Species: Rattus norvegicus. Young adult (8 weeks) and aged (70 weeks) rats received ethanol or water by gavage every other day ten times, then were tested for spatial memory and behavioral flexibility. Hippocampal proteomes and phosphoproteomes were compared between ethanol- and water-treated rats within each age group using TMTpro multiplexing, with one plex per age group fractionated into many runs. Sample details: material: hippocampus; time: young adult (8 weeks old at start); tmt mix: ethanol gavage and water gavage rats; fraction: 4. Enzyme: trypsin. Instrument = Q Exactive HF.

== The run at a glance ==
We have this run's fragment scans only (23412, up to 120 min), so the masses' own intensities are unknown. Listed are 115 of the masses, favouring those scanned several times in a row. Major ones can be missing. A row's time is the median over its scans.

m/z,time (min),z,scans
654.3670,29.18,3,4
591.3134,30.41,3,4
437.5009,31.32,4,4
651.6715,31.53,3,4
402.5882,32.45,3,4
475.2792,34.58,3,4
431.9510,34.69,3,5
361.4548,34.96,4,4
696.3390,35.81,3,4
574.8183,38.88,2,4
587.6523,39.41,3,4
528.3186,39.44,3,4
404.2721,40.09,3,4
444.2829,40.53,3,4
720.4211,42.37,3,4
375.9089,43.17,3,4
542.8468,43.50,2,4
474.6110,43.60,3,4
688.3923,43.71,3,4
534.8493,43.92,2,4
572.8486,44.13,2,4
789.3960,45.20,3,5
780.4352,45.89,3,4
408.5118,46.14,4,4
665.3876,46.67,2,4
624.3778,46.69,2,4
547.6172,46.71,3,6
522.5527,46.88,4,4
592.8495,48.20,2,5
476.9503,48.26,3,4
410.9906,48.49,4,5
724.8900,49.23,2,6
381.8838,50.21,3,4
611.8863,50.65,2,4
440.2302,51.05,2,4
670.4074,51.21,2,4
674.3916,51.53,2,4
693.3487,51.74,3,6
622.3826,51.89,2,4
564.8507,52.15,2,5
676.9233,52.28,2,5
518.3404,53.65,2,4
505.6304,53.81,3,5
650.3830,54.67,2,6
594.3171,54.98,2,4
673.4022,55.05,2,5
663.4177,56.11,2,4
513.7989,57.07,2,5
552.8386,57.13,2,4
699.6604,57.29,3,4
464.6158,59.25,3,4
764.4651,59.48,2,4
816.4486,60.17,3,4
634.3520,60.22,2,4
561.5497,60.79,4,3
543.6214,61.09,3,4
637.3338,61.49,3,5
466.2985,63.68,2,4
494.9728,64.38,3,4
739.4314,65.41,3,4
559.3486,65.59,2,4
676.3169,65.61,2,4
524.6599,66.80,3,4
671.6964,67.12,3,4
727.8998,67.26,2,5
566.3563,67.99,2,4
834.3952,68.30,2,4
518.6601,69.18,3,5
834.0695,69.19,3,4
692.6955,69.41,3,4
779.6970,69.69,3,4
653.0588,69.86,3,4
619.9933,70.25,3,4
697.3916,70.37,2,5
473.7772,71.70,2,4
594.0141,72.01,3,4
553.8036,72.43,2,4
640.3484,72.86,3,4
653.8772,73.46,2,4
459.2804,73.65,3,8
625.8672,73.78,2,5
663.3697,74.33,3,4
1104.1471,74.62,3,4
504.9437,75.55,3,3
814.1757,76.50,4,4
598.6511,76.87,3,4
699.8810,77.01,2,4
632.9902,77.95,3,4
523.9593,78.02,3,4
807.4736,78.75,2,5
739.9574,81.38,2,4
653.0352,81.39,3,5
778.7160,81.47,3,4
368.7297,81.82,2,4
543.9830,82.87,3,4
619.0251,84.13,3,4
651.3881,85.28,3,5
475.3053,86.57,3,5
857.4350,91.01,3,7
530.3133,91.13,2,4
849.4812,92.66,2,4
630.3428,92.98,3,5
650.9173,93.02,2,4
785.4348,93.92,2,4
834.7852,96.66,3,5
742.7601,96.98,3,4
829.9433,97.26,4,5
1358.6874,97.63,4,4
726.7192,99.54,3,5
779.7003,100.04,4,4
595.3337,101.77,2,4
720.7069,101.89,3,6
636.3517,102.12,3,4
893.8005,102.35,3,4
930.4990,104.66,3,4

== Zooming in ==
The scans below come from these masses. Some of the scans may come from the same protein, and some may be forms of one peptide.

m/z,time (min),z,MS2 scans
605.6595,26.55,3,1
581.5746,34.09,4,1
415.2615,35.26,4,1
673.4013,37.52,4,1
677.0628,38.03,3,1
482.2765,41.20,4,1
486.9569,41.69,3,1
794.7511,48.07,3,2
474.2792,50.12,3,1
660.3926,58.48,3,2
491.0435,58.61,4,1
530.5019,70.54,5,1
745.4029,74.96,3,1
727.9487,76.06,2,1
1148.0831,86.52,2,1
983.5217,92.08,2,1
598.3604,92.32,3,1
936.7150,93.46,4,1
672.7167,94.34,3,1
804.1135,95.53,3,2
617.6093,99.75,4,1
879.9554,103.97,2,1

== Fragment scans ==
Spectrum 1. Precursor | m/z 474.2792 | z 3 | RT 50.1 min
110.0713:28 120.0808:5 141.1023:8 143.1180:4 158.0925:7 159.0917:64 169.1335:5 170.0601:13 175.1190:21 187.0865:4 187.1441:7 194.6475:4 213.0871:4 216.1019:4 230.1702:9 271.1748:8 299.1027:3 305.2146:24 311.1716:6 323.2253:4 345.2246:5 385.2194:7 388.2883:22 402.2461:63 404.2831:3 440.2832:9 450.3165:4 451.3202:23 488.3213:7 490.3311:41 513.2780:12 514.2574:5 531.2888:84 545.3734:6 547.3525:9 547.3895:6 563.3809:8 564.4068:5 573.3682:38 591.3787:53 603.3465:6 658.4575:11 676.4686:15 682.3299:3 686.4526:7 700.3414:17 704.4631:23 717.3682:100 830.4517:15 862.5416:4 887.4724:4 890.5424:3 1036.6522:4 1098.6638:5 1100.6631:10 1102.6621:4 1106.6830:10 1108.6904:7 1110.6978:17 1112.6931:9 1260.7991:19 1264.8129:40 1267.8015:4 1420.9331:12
Best hit: K[+304.2071]GTLWEGGIR
Assignment confidence: near certain, 98%
Not ruled out: none in contention
Peak assignments:
175.12  y1 +R
345.22  y3 +GI
402.25  y4 +G
531.29  y5 +E
717.37  y6 +W
830.45  y7 +L
311.17  y8^3+ +T
490.33  b2 +K[+304.2071]G
591.38  b3 +T
704.46  b4 +L
890.54  b5 +W
158.09  y1-17
271.17  y2-17
385.22  y4-17
513.28  y5-18
514.26  y5-17
700.34  y6-17
573.37  b3-18
686.45  b4-18
563.38  a3
676.47  a4
862.54  a5
159.09  W immonium
305.21  cleaved tag

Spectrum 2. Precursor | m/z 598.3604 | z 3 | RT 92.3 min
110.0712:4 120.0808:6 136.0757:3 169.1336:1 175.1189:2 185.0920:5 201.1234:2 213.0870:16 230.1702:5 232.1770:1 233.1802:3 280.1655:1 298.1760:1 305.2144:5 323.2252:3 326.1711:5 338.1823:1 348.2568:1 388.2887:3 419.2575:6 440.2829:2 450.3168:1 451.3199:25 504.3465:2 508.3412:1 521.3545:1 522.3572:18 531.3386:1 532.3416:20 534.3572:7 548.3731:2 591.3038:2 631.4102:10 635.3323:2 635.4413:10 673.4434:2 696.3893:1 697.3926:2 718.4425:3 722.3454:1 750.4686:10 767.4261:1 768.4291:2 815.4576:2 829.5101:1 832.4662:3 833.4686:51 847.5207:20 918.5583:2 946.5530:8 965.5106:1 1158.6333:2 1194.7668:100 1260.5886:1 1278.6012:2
Best hit: [+304.2071]-NLVSDIPDLAK[+304.2071]
Assignment confidence: near certain, 99%
Not ruled out: none in contention
Peak assignments:
451.32  y1 +K[+304.2071]
522.36  y2 +A
635.44  y3 +L
750.47  y4 +D
847.52  y5 +P
419.26  b1 +[+304.2071]-N
532.34  b2 +L
631.41  b3 +V
718.44  b4 +S
833.47  b5 +D
946.55  b6 +I
1158.63  b8 +PD
829.51  y5-18
815.46  b5-18
504.35  a2
918.56  a6
185.09  internal PD-28
213.09  internal PD
326.17  internal DIP
305.21  cleaved tag

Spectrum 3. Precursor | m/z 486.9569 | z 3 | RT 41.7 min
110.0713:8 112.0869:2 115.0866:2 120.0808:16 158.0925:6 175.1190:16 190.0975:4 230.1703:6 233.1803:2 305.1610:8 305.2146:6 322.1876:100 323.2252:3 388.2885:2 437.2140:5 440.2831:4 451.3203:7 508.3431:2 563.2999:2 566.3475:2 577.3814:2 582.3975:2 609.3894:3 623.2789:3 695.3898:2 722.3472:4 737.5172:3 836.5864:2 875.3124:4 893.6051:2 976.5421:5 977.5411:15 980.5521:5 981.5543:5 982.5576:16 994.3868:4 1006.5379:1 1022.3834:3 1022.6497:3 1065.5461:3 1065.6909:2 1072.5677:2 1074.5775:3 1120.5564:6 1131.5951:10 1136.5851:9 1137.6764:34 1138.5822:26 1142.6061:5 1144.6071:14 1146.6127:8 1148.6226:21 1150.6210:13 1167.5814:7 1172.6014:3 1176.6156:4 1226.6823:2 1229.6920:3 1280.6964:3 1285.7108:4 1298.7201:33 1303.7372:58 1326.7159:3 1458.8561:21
Best hit: [+304.2071]-K[+304.2071]VGEDFR
Assignment confidence: near certain, 99%
Not ruled out: none in contention
Peak assignments:
175.12  y1 +R
322.19  y2 +F
437.21  y3 +D
623.28  y5 +GE
722.35  y6 +V
737.52  b1 +[+304.2071]-K[+304.2071]
836.59  b2 +V
893.61  b3 +G
1022.65  b4 +E
1137.68  b5 +D
158.09  y1-17
305.16  y2-17
1458.86  prec
112.09  R-17 immonium
120.08  F immonium
305.21  cleaved tag

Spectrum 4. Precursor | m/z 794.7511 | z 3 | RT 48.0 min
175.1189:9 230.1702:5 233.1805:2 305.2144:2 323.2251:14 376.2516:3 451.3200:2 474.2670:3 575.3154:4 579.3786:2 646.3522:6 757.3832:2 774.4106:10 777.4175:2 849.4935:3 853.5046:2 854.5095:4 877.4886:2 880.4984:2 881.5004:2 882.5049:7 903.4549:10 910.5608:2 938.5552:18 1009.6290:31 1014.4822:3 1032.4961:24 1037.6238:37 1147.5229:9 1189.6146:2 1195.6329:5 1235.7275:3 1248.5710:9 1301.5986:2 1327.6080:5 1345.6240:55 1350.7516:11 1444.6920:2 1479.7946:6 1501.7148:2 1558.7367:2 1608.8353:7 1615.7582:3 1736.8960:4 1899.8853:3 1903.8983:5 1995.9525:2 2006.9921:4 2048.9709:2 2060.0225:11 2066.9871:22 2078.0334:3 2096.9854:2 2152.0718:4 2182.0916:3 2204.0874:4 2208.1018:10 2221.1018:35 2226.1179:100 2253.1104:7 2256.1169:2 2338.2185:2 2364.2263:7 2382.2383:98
Best hit: unknown

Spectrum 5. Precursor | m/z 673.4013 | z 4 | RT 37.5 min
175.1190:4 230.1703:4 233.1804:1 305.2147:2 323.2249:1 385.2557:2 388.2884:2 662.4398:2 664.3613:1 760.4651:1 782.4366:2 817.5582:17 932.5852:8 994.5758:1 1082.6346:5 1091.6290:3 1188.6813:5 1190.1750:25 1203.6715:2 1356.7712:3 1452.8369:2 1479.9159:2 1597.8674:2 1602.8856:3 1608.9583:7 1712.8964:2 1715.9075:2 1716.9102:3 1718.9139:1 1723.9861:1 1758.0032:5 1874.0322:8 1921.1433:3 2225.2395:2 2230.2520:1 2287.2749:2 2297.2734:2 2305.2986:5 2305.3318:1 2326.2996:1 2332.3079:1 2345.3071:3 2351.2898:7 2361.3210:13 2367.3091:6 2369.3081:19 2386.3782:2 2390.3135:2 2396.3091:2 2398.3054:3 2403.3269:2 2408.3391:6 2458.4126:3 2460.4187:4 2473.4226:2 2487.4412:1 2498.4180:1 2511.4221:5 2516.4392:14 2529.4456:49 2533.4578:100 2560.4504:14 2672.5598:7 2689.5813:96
Best hit: [+304.2071]-TK[+304.2071]EDEK[+304.2071]DDK[+304.2071]PIR
Assignment confidence: very likely, 90%
Not ruled out: none in contention
Peak assignments:
175.12  y1 +R
385.26  y3 +PI
817.56  y4 +K[+304.2071]
932.59  y5 +D
1479.92  y7 +K[+304.2071]D
1608.96  y8 +E
1723.99  y9 +D
1082.63  b4
1874.03  b8
2386.38  b10-17
305.21  cleaved tag

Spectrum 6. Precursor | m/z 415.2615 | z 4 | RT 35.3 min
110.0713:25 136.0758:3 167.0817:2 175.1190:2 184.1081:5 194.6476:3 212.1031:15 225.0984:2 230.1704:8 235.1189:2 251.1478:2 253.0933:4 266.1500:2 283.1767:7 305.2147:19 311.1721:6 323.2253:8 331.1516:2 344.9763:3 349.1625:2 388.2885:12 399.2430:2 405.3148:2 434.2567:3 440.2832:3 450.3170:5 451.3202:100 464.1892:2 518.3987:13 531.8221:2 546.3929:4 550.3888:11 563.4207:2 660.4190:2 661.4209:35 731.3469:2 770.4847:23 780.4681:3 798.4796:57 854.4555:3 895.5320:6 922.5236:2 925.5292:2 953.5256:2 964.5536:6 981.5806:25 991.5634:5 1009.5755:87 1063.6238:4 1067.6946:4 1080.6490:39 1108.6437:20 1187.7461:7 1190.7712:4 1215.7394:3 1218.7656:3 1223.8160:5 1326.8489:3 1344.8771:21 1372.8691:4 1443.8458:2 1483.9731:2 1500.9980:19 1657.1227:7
Best hit: K[+304.2071]LDHPNVVK[+304.2071]
Assignment confidence: likely, 80%
Not ruled out: [+304.2071]-KLDHPNVVK[+304.2071] [long shot, 15%]
The doubt is over which residue is modified.
Peak assignments for the first candidate:
451.32  y1 +K[+304.2071]
550.39  y2 +V
546.39  b2 +K[+304.2071]L
661.42  b3 +D
798.48  b4 +H
895.53  b5 +P
1009.58  b6 +N
1108.64  b7 +V
780.47  b4-18
991.56  b6-18
405.31  a1
518.40  a2
770.48  a4
981.58  a6
1080.65  a7
184.11  internal PN-28
212.10  internal PN
225.10  internal DH-28
235.12  internal HP
253.09  internal DH
311.17  internal PNV
349.16  internal HPN
464.19  internal DHPN
110.07  H immonium
305.21  cleaved tag

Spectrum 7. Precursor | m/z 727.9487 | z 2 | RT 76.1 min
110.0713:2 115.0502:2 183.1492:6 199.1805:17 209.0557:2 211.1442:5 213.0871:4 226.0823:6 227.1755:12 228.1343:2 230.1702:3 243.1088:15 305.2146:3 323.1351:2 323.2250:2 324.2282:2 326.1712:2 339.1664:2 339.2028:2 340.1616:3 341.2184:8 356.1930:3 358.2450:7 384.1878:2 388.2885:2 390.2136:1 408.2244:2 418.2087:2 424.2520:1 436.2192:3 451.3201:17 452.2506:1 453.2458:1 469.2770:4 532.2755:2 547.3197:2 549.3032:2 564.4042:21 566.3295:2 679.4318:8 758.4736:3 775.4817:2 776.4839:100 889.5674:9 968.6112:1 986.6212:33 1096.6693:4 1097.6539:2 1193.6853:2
Best hit: LINQPLPDLK[+304.2071]
Assignment confidence: near certain, 99%
Not ruled out: none in contention
Peak assignments:
451.32  y1 +K[+304.2071]
564.40  y2 +L
679.43  y3 +D
776.48  y4 +P
889.57  y5 +L
986.62  y6 +P
227.18  b2 +LI
341.22  b3 +N
469.28  b4 +Q
566.33  b5 +P
758.47  y4-18
968.61  y6-18
1096.67  y7-18
1097.65  y7-17
452.25  b4-17
549.30  b5-17
199.18  a2
183.15  internal PL-28
211.14  internal PL
213.09  internal PD
228.13  internal IN
243.11  internal NQ
326.17  internal LPD
339.20  internal QPL
340.16  internal NQP
356.19  internal INQ
453.25  internal INQP
305.21  cleaved tag

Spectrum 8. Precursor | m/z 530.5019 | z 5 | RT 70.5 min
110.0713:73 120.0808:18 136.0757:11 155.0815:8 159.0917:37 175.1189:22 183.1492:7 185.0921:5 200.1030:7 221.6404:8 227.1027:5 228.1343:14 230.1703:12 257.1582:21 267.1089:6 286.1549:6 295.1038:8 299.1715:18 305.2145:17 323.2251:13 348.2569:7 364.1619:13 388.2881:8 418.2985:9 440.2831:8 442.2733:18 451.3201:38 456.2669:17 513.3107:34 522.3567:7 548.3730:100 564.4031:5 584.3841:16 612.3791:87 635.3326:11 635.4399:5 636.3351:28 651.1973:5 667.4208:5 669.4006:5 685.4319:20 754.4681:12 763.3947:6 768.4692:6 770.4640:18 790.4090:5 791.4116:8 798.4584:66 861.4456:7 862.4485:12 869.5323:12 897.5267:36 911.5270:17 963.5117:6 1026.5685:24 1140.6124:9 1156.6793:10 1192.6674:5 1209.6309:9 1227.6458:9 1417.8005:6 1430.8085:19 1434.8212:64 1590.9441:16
Best hit: [+304.2071]-HAVWVENSIVQAVPEHPK[+304.2071]
Assignment confidence: near certain, 99%
Not ruled out: none in contention
Peak assignments:
451.32  y1 +K[+304.2071]
548.37  y2 +P
685.43  y3 +H
911.53  y5 +PE
456.27  y5^2+
442.27  b1 +[+304.2071]-H
221.64  b1^2+
513.31  b2 +A
257.16  b2^2+
612.38  b3 +V
798.46  b4 +W
897.53  b5 +V
1026.57  b6 +E
1140.61  b7 +N
1227.65  b8 +S
667.42  y3-18
1192.67  y8-17
1209.63  b8-18
584.38  a3
770.46  a4
869.53  a5
200.10  internal QA
227.10  internal PE
228.13  internal VQ
267.11  internal EH
286.15  internal VW
299.17  internal VQA
364.16  internal PEH
110.07  H immonium
159.09  W immonium
305.21  cleaved tag

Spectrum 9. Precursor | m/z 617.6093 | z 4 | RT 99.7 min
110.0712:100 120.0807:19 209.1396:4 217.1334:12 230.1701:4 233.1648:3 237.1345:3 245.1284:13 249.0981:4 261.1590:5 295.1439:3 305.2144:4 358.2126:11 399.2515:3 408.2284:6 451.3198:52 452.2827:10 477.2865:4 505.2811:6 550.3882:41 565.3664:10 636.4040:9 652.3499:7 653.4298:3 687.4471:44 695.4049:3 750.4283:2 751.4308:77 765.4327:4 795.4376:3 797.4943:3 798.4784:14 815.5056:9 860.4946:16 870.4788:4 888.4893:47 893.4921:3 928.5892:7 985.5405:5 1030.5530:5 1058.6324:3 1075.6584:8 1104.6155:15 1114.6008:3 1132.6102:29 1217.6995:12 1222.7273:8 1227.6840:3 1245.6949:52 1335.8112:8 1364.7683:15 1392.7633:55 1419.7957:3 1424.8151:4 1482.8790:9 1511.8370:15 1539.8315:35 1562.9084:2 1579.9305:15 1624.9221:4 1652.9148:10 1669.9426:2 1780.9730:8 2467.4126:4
Best hit: [+304.2071]-FLADHPFLFFIQHVK[+304.2071]
Assignment confidence: near certain, 99%
Not ruled out: none in contention
Peak assignments:
451.32  y1 +K[+304.2071]
550.39  y2 +V
687.45  y3 +H
815.51  y4 +Q
928.59  y5 +I
1075.66  y6 +F
1222.73  y7 +F
1335.81  y8 +L
1482.88  y9 +F
1579.93  y10 +P
452.28  b1 +[+304.2071]-F
565.37  b2 +L
636.40  b3 +A
751.43  b4 +D
888.49  b5 +H
985.54  b6 +P
1132.61  b7 +F
1245.69  b8 +L
1392.76  b9 +F
1539.83  b10 +F
1652.91  b11 +I
1780.97  b12 +Q
797.49  y4-18
798.48  y4-17
1058.63  y6-17
1562.91  y10-17
870.48  b5-18
1114.60  b7-18
1227.68  b8-18
860.49  a5
1104.62  a7
1217.70  a8
1364.77  a9
1511.84  a10
1624.92  a11
2467.41  prec
209.14  internal HV-28
217.13  internal PF-28
233.16  internal FL-28
237.13  internal HV
245.13  internal PF
261.16  internal FL
295.14  internal FF
358.21  internal PFL
408.23  internal FLF
505.28  internal PFLF
652.35  internal PFLFF
765.43  internal PFLFFI
110.07  H immonium
120.08  F immonium
305.21  cleaved tag

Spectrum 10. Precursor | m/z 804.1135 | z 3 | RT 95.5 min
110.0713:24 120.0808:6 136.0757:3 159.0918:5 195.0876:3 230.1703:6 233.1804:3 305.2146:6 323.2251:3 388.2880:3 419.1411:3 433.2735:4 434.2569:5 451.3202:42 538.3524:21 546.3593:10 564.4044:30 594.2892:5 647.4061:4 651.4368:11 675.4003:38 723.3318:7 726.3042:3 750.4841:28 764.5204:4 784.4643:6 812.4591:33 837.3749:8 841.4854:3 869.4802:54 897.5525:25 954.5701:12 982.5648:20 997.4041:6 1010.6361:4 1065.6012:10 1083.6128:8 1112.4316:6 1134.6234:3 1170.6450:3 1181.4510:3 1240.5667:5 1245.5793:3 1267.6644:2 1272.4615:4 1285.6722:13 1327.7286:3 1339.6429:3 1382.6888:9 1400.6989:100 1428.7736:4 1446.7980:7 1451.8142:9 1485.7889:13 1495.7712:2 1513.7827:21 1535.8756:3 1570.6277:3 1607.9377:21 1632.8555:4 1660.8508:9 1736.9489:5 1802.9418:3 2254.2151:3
Best hit: [+304.2071]-GALEHGITSDDIFWLK[+304.2071]
Assignment confidence: near certain, 99%
Not ruled out: none in contention
Peak assignments:
451.32  y1 +K[+304.2071]
564.40  y2 +L
750.48  y3 +W
897.55  y4 +F
1010.64  y5 +I
1327.73  y8 +SDD
1428.77  y9 +T
433.27  b2 +[+304.2071]-GA
546.36  b3 +L
675.40  b4 +E
812.46  b5 +H
869.48  b6 +G
982.56  b7 +I
1083.61  b8 +T
1170.65  b9 +S
1285.67  b10 +D
1400.70  b11 +D
1513.78  b12 +I
1660.85  b13 +F
1065.60  b8-18
1267.66  b10-18
1382.69  b11-18
1495.77  b12-18
647.41  a4
784.46  a5
841.49  a6
954.57  a7
1485.79  a12
1632.86  a13
195.09  internal HG
419.14  internal TSDD
110.07  H immonium
120.08  F immonium
159.09  W immonium
305.21  cleaved tag

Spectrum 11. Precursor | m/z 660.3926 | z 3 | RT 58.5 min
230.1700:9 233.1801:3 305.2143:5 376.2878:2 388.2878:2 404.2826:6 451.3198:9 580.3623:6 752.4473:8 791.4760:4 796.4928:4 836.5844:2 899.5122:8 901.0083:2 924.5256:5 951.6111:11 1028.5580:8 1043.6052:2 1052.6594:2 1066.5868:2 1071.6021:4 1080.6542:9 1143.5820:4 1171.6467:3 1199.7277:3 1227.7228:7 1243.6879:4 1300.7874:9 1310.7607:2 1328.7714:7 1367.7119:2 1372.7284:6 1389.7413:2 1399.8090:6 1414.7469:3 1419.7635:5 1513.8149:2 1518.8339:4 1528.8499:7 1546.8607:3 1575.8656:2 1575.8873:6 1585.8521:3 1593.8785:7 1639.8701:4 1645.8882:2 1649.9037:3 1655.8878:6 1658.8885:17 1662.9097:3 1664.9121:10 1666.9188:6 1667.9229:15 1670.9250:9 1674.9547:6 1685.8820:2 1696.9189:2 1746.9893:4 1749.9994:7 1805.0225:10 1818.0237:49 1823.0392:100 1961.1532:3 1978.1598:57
Best hit: [+304.2071]-VK[+304.2071]DEFTAEK[+304.2071]
Assignment confidence: near certain, 99%
Not ruled out: none in contention
Peak assignments:
451.32  y1 +K[+304.2071]
580.36  y2 +E
752.45  y4 +TA
899.51  y5 +F
1028.56  y6 +E
1143.58  y7 +D
1575.89  y8 +K[+304.2071]
404.28  b1 +[+304.2071]-V
836.58  b2 +K[+304.2071]
951.61  b3 +D
1080.65  b4 +E
1227.72  b5 +F
1328.77  b6 +T
1399.81  b7 +A
1528.85  b8 +E
1310.76  b6-18
376.29  a1
1052.66  a4
1199.73  a5
305.21  cleaved tag

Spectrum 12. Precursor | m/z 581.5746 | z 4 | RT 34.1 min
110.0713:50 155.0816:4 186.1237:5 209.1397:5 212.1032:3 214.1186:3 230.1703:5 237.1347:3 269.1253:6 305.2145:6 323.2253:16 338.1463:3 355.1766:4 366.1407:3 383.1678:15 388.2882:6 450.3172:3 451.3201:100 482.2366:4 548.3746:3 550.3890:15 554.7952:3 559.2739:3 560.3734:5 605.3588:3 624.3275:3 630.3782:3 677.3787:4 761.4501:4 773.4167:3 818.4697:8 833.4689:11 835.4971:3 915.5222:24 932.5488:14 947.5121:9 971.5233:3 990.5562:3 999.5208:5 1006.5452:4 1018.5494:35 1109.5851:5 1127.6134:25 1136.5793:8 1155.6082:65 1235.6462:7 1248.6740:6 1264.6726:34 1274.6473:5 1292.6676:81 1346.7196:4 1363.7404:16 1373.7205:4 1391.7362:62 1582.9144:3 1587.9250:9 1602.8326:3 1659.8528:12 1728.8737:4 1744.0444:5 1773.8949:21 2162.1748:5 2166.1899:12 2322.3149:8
Best hit: [+304.2071]-VGSLD[+57.0215]NAHHVPGGGNVK[+304.2071]
Assignment confidence: long shot, 30%
Not ruled out: none in contention
Peak assignments:
451.32  y1 +K[+304.2071]
550.39  y2 +V
835.50  y6
932.55  y7 +P
833.47  b5
947.51  b6 +N
1018.55  b7 +A
1155.61  b8 +H
1292.67  b9 +H
1391.74  b10 +V
1602.83  b13 +PGG
1659.85  b14 +G
1773.89  b15 +N
761.45  y5-17
818.47  y6-17
915.52  y7-17
1274.65  b9-18
1373.72  b10-18
990.56  a7
1127.61  a8
1264.67  a9
1363.74  a10
155.08  internal PG
186.12  internal NV-28
209.14  internal HV-28
212.10  internal PGG
214.12  internal NV
237.13  internal HV
269.13  internal PGGG
383.17  internal PGGGN
482.24  internal PGGGNV
110.07  H immonium
305.21  cleaved tag

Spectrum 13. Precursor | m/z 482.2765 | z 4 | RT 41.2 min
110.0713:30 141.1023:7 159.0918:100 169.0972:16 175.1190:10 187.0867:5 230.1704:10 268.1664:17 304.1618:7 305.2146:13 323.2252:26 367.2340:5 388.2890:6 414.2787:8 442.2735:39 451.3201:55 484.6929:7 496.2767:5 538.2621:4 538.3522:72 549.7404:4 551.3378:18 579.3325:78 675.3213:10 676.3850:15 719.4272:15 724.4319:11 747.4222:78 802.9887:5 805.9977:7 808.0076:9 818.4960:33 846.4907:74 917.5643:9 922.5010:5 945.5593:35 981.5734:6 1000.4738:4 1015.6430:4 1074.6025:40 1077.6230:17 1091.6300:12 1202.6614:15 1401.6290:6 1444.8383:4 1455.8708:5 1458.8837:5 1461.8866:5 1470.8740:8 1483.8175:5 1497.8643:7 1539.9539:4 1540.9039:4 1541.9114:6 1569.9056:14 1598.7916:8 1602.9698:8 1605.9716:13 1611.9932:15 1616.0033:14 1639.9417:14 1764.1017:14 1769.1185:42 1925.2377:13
Best hit: [+304.2071]-HHPAVVEQWSK[+304.2071]
Assignment confidence: near certain, 99%
Not ruled out: none in contention
Peak assignments:
451.32  y1 +K[+304.2071]
538.35  y2 +S
724.43  y3 +W
442.27  b1 +[+304.2071]-H
579.33  b2 +H
676.39  b3 +P
747.42  b4 +A
846.49  b5 +V
945.56  b6 +V
1074.60  b7 +E
1202.66  b8 +Q
414.28  a1
551.34  a2
719.43  a4
818.50  a5
917.56  a6
141.10  internal PA-28
169.10  internal PA
268.17  internal PAV
367.23  internal PAVV
496.28  internal PAVVE
110.07  H immonium
159.09  W immonium
305.21  cleaved tag

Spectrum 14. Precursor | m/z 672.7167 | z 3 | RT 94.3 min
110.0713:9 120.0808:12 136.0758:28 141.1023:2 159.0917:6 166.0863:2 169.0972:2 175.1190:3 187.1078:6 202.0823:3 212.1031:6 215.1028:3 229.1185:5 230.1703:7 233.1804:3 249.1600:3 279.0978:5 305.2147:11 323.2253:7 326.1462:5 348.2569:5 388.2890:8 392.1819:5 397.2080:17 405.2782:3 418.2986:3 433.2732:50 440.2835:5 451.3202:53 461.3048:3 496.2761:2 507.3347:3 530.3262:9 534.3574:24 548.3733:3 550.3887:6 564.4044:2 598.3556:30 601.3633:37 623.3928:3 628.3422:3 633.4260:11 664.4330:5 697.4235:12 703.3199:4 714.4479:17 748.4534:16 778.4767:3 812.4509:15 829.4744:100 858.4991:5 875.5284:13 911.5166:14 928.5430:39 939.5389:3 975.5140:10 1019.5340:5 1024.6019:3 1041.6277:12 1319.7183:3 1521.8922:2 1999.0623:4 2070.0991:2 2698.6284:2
Best hit: [+304.2071]-QPALDVLYDVM[+15.9949]K[+304.2071]
Assignment confidence: near certain, 99%
Not ruled out: none in contention
Peak assignments:
451.32  y1 +K[+304.2071]
598.36  y2 +M[+15.9949]
697.42  y3 +V
812.45  y4 +D
975.51  y5 +Y
496.28  y10^3+
433.27  b1 +[+304.2071]-Q
530.33  b2 +P
601.36  b3 +A
714.45  b4 +L
829.47  b5 +D
928.54  b6 +V
1041.63  b7 +L
1319.72  b9 +YD
534.36  y2-64
633.43  y3-64
748.45  y4-64
911.52  b6-17
1024.60  b7-17
405.28  a1
141.10  internal PA-28
169.10  internal PA
187.11  internal DV-28
215.10  internal DV
229.12  internal LD
279.10  internal YD
392.18  internal LYD
397.21  internal PALD
136.08  Y immonium
305.21  cleaved tag

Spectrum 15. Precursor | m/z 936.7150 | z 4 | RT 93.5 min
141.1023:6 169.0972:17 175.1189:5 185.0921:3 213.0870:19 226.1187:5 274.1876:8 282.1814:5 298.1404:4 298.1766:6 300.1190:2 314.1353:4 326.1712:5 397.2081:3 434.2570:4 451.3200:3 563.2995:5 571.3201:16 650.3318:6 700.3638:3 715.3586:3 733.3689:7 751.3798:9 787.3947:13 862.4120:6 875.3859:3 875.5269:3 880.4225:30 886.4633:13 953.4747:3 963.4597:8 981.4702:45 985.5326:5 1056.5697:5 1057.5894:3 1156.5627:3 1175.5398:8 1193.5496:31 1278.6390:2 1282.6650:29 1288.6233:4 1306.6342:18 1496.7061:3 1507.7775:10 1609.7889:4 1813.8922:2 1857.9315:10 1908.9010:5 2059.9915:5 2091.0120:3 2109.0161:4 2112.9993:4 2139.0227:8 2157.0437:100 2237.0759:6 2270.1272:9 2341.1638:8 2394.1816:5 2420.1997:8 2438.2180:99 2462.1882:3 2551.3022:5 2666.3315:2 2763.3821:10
Best hit: [+304.2071]-EESTETPDIPAIPSDVTQPQPEAVVSEPAEVR, carrying a sodium ion in place of a proton (+21.982 Da) at an undetermined site
Assignment confidence: very likely, 90%
Not ruled out: none in contention
Peak assignments:
175.12  y1 +R
274.19  y2 +V
571.32  y5 +PAE
700.36  y6 +E
787.39  y7 +S
886.46  y8 +V
985.53  y9 +V
1056.57  y10 +A
1282.67  y12 +PE
1507.78  y14 +PQ
2059.99  y19
2157.04  y20 +P
2270.13  y21 +I
2341.16  y22 +A
2438.22  y23 +P
2551.30  y24 +I
2666.33  y25 +D
2763.38  y26 +P
434.26  b1 +[+304.2071]-E
563.30  b2 +E
650.33  b3 +S
751.38  b4 +T
880.42  b5 +E
981.47  b6 +T
1193.55  b8 +PD
1306.63  b9 +I
1908.90  b15
2109.02  b17 +VT
2237.08  b18 +Q
2462.19  b20 +PQ
2139.02  y20-18
2420.20  y23-18
733.37  b4-18
862.41  b5-18
963.46  b6-18
1175.54  b8-18
1288.62  b9-18
2091.01  b17-18
953.47  a6
1278.64  a9
141.10  internal PA-28
169.10  internal PA
185.09  internal PS
213.09  internal PD
226.12  internal QP
282.18  internal IPA
298.14  internal PEA
298.18  internal IPS
314.14  internal TPD
326.17  internal PDI
397.21  internal DIPA

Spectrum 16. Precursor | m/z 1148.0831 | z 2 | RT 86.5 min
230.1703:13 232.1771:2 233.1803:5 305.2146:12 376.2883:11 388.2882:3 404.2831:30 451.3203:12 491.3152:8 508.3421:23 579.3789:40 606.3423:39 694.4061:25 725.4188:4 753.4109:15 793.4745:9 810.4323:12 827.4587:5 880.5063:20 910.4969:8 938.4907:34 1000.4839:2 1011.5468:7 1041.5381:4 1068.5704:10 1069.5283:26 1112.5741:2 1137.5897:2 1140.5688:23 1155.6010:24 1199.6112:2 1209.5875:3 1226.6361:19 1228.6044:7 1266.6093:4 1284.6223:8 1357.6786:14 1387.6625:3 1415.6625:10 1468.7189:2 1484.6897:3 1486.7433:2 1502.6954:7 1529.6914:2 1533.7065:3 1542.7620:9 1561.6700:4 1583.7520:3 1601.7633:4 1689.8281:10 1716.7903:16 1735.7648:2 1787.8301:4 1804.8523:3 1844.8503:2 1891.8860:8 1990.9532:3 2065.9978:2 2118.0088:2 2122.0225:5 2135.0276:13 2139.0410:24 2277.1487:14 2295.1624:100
Best hit: [+304.2071]-VSDFGQMASGMSVDAGK[+304.2071]
Assignment confidence: near certain, 99%
Not ruled out: none in contention
Peak assignments:
451.32  y1 +K[+304.2071]
508.34  y2 +G
579.38  y3 +A
694.41  y4 +D
793.47  y5 +V
880.51  y6 +S
1011.55  y7 +M
1068.57  y8 +G
1155.60  y9 +S
1226.64  y10 +A
1357.68  y11 +M
1542.76  y13 +GQ
1689.83  y14 +F
1804.85  y15 +D
1891.89  y16 +S
404.28  b1 +[+304.2071]-V
491.32  b2 +S
606.34  b3 +D
753.41  b4 +F
810.43  b5 +G
938.49  b6 +Q
1069.53  b7 +M
1140.57  b8 +A
1284.62  b10 +SG
1415.66  b11 +M
1502.70  b12 +S
1601.76  b13 +V
1716.79  b14 +D
1787.83  b15 +A
1844.85  b16 +G
1137.59  y9-18
1468.72  y12-17
1209.59  b9-18
1266.61  b10-18
1484.69  b12-18
1583.75  b13-18
376.29  a1
725.42  a4
910.50  a6
1041.54  a7
1112.57  a8
1387.66  a11
2295.16  prec
305.21  cleaved tag

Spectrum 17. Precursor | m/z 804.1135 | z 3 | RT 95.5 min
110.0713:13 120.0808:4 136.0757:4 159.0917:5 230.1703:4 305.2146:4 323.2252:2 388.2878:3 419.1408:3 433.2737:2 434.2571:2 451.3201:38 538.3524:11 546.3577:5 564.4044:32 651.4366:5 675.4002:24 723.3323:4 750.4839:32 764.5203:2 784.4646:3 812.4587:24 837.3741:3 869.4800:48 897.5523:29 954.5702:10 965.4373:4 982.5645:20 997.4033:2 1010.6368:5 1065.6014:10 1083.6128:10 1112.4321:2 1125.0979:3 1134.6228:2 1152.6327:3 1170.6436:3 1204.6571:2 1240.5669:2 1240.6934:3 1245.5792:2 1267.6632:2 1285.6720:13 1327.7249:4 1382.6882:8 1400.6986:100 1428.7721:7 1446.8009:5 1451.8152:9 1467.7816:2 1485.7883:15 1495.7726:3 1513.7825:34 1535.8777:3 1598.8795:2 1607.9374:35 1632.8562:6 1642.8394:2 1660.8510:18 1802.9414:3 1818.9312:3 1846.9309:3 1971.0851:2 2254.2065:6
Same precursor as scan 10 and at about the same time. The peaks in common include that scan's b13, y1, y2, y3, y4, y5, y8 and y9.
Best hit: [+304.2071]-GALEHGITSDDIFWLK[+304.2071]
Assignment confidence: near certain, 99%
Not ruled out: none in contention
Peak assignments:
451.32  y1 +K[+304.2071]
564.40  y2 +L
750.48  y3 +W
897.55  y4 +F
1010.64  y5 +I
1240.69  y7 +DD
1327.72  y8 +S
1428.77  y9 +T
1598.88  y11 +GI
433.27  b2 +[+304.2071]-GA
546.36  b3 +L
675.40  b4 +E
812.46  b5 +H
869.48  b6 +G
982.56  b7 +I
1083.61  b8 +T
1170.64  b9 +S
1285.67  b10 +D
1400.70  b11 +D
1513.78  b12 +I
1660.85  b13 +F
1846.93  b14 +W
1065.60  b8-18
1152.63  b9-18
1267.66  b10-18
1382.69  b11-18
1495.77  b12-18
1642.84  b13-18
784.46  a5
954.57  a7
1485.79  a12
1632.86  a13
1818.93  a14
419.14  internal TSDD
110.07  H immonium
120.08  F immonium
159.09  W immonium
305.21  cleaved tag

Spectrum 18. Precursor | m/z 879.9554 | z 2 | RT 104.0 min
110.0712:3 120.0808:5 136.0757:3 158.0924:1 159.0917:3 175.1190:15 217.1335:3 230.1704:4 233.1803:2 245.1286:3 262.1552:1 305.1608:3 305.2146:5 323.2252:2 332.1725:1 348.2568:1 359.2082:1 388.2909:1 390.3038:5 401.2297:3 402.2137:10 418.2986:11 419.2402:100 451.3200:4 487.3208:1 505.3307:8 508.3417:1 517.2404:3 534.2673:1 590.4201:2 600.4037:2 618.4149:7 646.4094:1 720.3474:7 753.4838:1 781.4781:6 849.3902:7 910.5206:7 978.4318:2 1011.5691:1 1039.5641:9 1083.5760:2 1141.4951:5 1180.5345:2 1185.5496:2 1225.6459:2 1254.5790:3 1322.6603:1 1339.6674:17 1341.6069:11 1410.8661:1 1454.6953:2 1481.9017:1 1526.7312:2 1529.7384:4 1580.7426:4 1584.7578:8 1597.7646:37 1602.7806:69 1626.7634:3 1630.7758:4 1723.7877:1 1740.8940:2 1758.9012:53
Best hit: [+304.2071]-LSIYEEWDPFR
Assignment confidence: near certain, 99%
Not ruled out: none in contention
Peak assignments:
175.12  y1 +R
419.24  y3 +PF
534.27  y4 +D
720.35  y5 +W
849.39  y6 +E
978.43  y7 +E
1141.50  y8 +Y
1254.58  y9 +I
1341.61  y10 +S
418.30  b1 +[+304.2071]-L
505.33  b2 +S
618.41  b3 +I
781.48  b4 +Y
910.52  b5 +E
1039.56  b6 +E
1225.65  b7 +W
158.09  y1-17
305.16  y2-17
401.23  y3-18
402.21  y3-17
517.24  y4-17
487.32  b2-18
600.40  b3-18
1322.66  b8-18
390.30  a1
590.42  a3
753.48  a4
1011.57  a6
1758.90  prec
217.13  internal PF-28
245.13  internal PF
120.08  F immonium
136.08  Y immonium
159.09  W immonium
305.21  cleaved tag

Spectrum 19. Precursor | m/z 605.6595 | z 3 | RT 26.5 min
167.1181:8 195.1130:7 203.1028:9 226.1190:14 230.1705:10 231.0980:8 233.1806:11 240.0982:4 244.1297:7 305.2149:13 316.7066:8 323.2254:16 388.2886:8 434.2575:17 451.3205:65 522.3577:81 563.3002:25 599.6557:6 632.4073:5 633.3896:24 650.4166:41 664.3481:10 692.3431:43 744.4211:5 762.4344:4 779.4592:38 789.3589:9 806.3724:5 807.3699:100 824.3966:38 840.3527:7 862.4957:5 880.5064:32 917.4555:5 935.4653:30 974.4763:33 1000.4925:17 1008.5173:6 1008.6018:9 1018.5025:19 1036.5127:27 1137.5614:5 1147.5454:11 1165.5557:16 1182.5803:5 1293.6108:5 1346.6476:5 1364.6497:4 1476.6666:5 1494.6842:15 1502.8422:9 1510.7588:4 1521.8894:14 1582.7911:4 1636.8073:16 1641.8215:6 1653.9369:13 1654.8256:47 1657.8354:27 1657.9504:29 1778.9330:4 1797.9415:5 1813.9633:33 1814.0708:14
Best hit: EEEDK[+304.2071]TEQAK[+304.2071]
Assignment confidence: near certain, 99%
Not ruled out: none in contention
Peak assignments:
451.32  y1 +K[+304.2071]
522.36  y2 +A
650.42  y3 +Q
779.46  y4 +E
880.51  y5 +T
935.47  b5
1036.51  b6 +T
1165.56  b7 +E
1293.61  b8 +Q
1364.65  b9 +A
632.41  y3-18
633.39  y3-17
762.43  y4-17
862.50  y5-18
917.46  b5-18
1018.50  b6-18
1147.55  b7-18
1346.65  b9-18
231.10  a2
1008.52  a6
1137.56  a7
599.66  prec-18^3+
305.21  cleaved tag

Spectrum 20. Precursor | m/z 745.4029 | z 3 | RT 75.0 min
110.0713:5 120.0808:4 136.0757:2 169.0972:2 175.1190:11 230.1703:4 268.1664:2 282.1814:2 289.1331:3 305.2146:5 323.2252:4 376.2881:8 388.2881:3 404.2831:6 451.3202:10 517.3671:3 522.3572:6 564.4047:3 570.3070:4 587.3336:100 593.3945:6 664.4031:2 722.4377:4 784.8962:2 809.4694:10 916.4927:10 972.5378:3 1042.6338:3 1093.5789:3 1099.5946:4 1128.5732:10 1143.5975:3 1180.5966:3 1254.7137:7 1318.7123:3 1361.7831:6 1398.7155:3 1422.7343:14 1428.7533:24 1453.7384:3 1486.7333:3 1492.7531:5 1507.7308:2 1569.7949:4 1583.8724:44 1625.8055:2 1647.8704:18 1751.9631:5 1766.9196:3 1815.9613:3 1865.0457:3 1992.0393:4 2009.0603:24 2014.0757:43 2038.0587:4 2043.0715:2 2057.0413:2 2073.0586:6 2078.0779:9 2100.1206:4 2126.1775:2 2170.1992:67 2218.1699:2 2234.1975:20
Best hit: [+304.2071]-VLM[+15.9949]ATNRPDTLDPALMR
Assignment confidence: near certain, 99%
Not ruled out: none in contention
Peak assignments:
175.12  y1 +R
587.33  y5
916.49  y8 +TLD
1128.57  y10 +PD
1398.72  y12 +NR
404.28  b1 +[+304.2071]-V
517.37  b2 +L
664.40  b3 +M[+15.9949]
1318.71  b9
1647.87  b12 +TLD
1815.96  b14 +PA
289.13  y2-17
570.31  y5-17
1766.92  y16-64
1042.63  b7-64
1254.71  b9-64
1583.87  b12-64
1751.96  b14-64
1865.05  b15-64
2043.07  b16-17
376.29  a1
2234.20  prec
282.18  internal PAL
305.21  cleaved tag

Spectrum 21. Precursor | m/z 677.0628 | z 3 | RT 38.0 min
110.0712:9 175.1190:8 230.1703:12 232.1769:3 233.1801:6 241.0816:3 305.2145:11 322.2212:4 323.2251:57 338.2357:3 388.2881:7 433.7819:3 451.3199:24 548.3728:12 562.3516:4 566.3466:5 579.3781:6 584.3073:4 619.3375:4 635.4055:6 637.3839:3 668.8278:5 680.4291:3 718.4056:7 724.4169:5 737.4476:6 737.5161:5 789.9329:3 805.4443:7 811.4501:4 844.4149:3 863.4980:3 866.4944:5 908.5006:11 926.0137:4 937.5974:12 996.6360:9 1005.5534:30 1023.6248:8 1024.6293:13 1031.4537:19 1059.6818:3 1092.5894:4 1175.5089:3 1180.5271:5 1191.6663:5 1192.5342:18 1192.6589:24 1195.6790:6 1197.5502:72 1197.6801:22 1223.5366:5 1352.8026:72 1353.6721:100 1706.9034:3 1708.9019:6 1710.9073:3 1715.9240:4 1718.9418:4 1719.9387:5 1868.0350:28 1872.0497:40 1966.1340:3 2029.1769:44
Best hit: [+304.2071]-K[+304.2071]EASPPSSADK[+304.2071]
Assignment confidence: very likely, 90%
Not ruled out: none in contention
Peak assignments:
451.32  y1 +K[+304.2071]
566.35  y2 +D
637.38  y3 +A
724.42  y4 +S
811.45  y5 +S
908.50  y6 +P
1005.55  y7 +P
1092.59  y8 +S
737.52  b1 +[+304.2071]-K[+304.2071]
433.78  b2^2+ +E
937.60  b3 +A
1024.63  b4 +S
789.93  b10^2+
996.64  a4
2029.18  prec
305.21  cleaved tag

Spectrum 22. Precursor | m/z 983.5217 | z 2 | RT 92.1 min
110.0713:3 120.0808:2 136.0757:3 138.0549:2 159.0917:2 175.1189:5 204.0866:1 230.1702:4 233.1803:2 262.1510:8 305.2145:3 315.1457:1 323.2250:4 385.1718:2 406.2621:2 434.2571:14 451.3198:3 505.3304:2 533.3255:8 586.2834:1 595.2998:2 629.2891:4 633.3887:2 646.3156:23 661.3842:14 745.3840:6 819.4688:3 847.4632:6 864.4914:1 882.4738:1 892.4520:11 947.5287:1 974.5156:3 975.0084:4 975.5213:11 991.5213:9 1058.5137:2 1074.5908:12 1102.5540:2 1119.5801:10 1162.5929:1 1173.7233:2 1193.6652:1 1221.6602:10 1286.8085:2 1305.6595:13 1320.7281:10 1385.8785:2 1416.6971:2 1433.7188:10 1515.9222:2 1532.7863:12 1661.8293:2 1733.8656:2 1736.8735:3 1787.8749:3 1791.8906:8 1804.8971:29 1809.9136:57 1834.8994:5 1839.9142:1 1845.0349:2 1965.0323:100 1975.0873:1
Best hit: [+304.2071]-EVQWQVFVPSAESR
Assignment confidence: near certain, 99%
Not ruled out: none in contention
Peak assignments:
175.12  y1 +R
262.15  y2 +S
646.32  y6
745.38  y7 +V
892.45  y8 +F
991.52  y9 +V
1119.58  y10 +Q
1305.66  y11 +W
1433.72  y12 +Q
1532.79  y13 +V
434.26  b1 +[+304.2071]-E
533.33  b2 +V
661.38  b3 +Q
847.46  b4 +W
975.52  b5 +Q
1074.59  b6 +V
1221.66  b7 +F
1320.73  b8 +V
629.29  y6-17
1102.55  y10-17
1416.70  y12-17
406.26  a1
505.33  a2
633.39  a3
819.47  a4
947.53  a5
1193.67  a7
974.52  prec-18^2+
975.01  prec-17^2+
315.15  internal QW
385.17  internal PSAE
120.08  F immonium
159.09  W immonium
305.21  cleaved tag

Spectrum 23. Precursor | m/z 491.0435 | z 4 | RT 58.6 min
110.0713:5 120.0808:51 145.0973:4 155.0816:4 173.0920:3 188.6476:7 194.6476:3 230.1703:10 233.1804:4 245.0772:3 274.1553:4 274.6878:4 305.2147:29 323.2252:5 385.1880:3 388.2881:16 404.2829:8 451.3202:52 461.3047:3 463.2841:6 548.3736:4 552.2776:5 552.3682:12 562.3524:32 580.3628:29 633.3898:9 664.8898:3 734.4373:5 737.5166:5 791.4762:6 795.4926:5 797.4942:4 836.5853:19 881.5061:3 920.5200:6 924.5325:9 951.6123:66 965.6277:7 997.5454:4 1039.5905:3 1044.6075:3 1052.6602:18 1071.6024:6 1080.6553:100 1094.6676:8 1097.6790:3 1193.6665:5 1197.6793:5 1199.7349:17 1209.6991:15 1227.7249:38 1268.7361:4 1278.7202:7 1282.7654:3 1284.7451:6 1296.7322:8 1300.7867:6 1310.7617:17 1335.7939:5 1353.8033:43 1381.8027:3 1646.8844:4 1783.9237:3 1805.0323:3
Best hit: [+304.2071]-VK[+304.2071]DEFTAE[-18.0106]K[+304.2071]
Assignment confidence: long shot, 35%
Not ruled out: [+304.2071]-VK[+304.2071]DEFT[-18.0106]AEK[+304.2071] [long shot, 25%]
The doubt is over which residue is modified.
Peak assignments for the first candidate:
451.32  y1 +K[+304.2071]
562.35  y2 +E[-18.0106]
633.39  y3 +A
734.44  y4 +T
881.51  y5 +F
404.28  b1 +[+304.2071]-V
836.59  b2 +K[+304.2071]
951.61  b3 +D
1080.66  b4 +E
1227.72  b5 +F
664.89  b6^2+ +T
1310.76  b6-18
1381.80  b7-18
1052.66  a4
1199.73  a5
145.10  internal TA-28
155.08  internal TA-18
173.09  internal TA
245.08  internal DE
120.08  F immonium
305.21  cleaved tag

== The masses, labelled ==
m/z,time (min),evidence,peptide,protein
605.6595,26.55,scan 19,EEEDK[+304.2071]TEQAK[+304.2071],Map2
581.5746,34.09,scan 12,[+304.2071]-VGSLD[+57.0215]NAHHVPGGGNVK[+304.2071] (only a guess),"Map2, if the peptide is right"
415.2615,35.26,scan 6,K[+304.2071]LDHPNVVK[+304.2071] (site uncertain),Camkk2
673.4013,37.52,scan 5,[+304.2071]-TK[+304.2071]EDEK[+304.2071]DDK[+304.2071]PIR,Psmc2
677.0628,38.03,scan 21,[+304.2071]-K[+304.2071]EASPPSSADK[+304.2071],Map2
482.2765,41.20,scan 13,[+304.2071]-HHPAVVEQWSK[+304.2071],Ralgapb
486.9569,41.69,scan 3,[+304.2071]-K[+304.2071]VGEDFR,Nisch
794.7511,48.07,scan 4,unassigned,-
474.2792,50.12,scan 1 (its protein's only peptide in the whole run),K[+304.2071]GTLWEGGIR,Arsb (rests on one peptide)
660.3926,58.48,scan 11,[+304.2071]-VK[+304.2071]DEFTAEK[+304.2071],Map2
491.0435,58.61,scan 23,[+304.2071]-VK[+304.2071]DEFTAE[-18.0106]K[+304.2071] (only a guess),"Map2, if the peptide is right"
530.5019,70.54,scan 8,[+304.2071]-HAVWVENSIVQAVPEHPK[+304.2071],Tiam1
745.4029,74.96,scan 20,[+304.2071]-VLM[+15.9949]ATNRPDTLDPALMR,Psmc2
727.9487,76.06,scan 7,LINQPLPDLK[+304.2071],Map2
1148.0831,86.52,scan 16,[+304.2071]-VSDFGQMASGMSVDAGK[+304.2071],Map2
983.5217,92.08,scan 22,[+304.2071]-EVQWQVFVPSAESR,Nisch
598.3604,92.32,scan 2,[+304.2071]-NLVSDIPDLAK[+304.2071],Tiam1
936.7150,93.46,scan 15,"[+304.2071]-EESTETPDIPAIPSDVTQPQPEAVVSEPAEVR plus a sodium ion in place of a proton (+21.982 Da), site not determined",Map2
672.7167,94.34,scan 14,[+304.2071]-QPALDVLYDVM[+15.9949]K[+304.2071],Eif3a
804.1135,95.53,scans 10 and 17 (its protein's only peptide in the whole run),[+304.2071]-GALEHGITSDDIFWLK[+304.2071],Txnrd2 (rests on one peptide)
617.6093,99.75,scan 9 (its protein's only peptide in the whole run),[+304.2071]-FLADHPFLFFIQHVK[+304.2071],Serpinb6a (rests on one peptide)
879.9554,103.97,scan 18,[+304.2071]-LSIYEEWDPFR,Tiam1

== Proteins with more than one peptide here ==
- Scans 2, 8 and 18: 3 peptides of TIAM Rac1 associated GEF 1 (Tiam1, A0ABK0LCY7). These scans cover residues 278-288, 511-528 and 1338-1348 of its 1609 residues.
- Scans 3 and 22: 2 peptides of Nischarin (Nisch, Q4G017). These scans cover residues 473-479 and 1464-1477 of its 1502 residues.
- Scans 5 and 20: 2 peptides of 26S proteasome regulatory subunit 7 (Psmc2, Q63347). These scans cover residues 12-23 and 317-333 of its 433 residues.
- Scans 7, 11, 15, 16, 19 and 21: 6 peptides of Microtubule-associated protein 2 (Map2, P15146). These scans cover residues 768-777, 928-946, 1057-1073, 1209-1240 and 1665-1674 of its 1861 residues. Scans 12 and 23 may belong here too.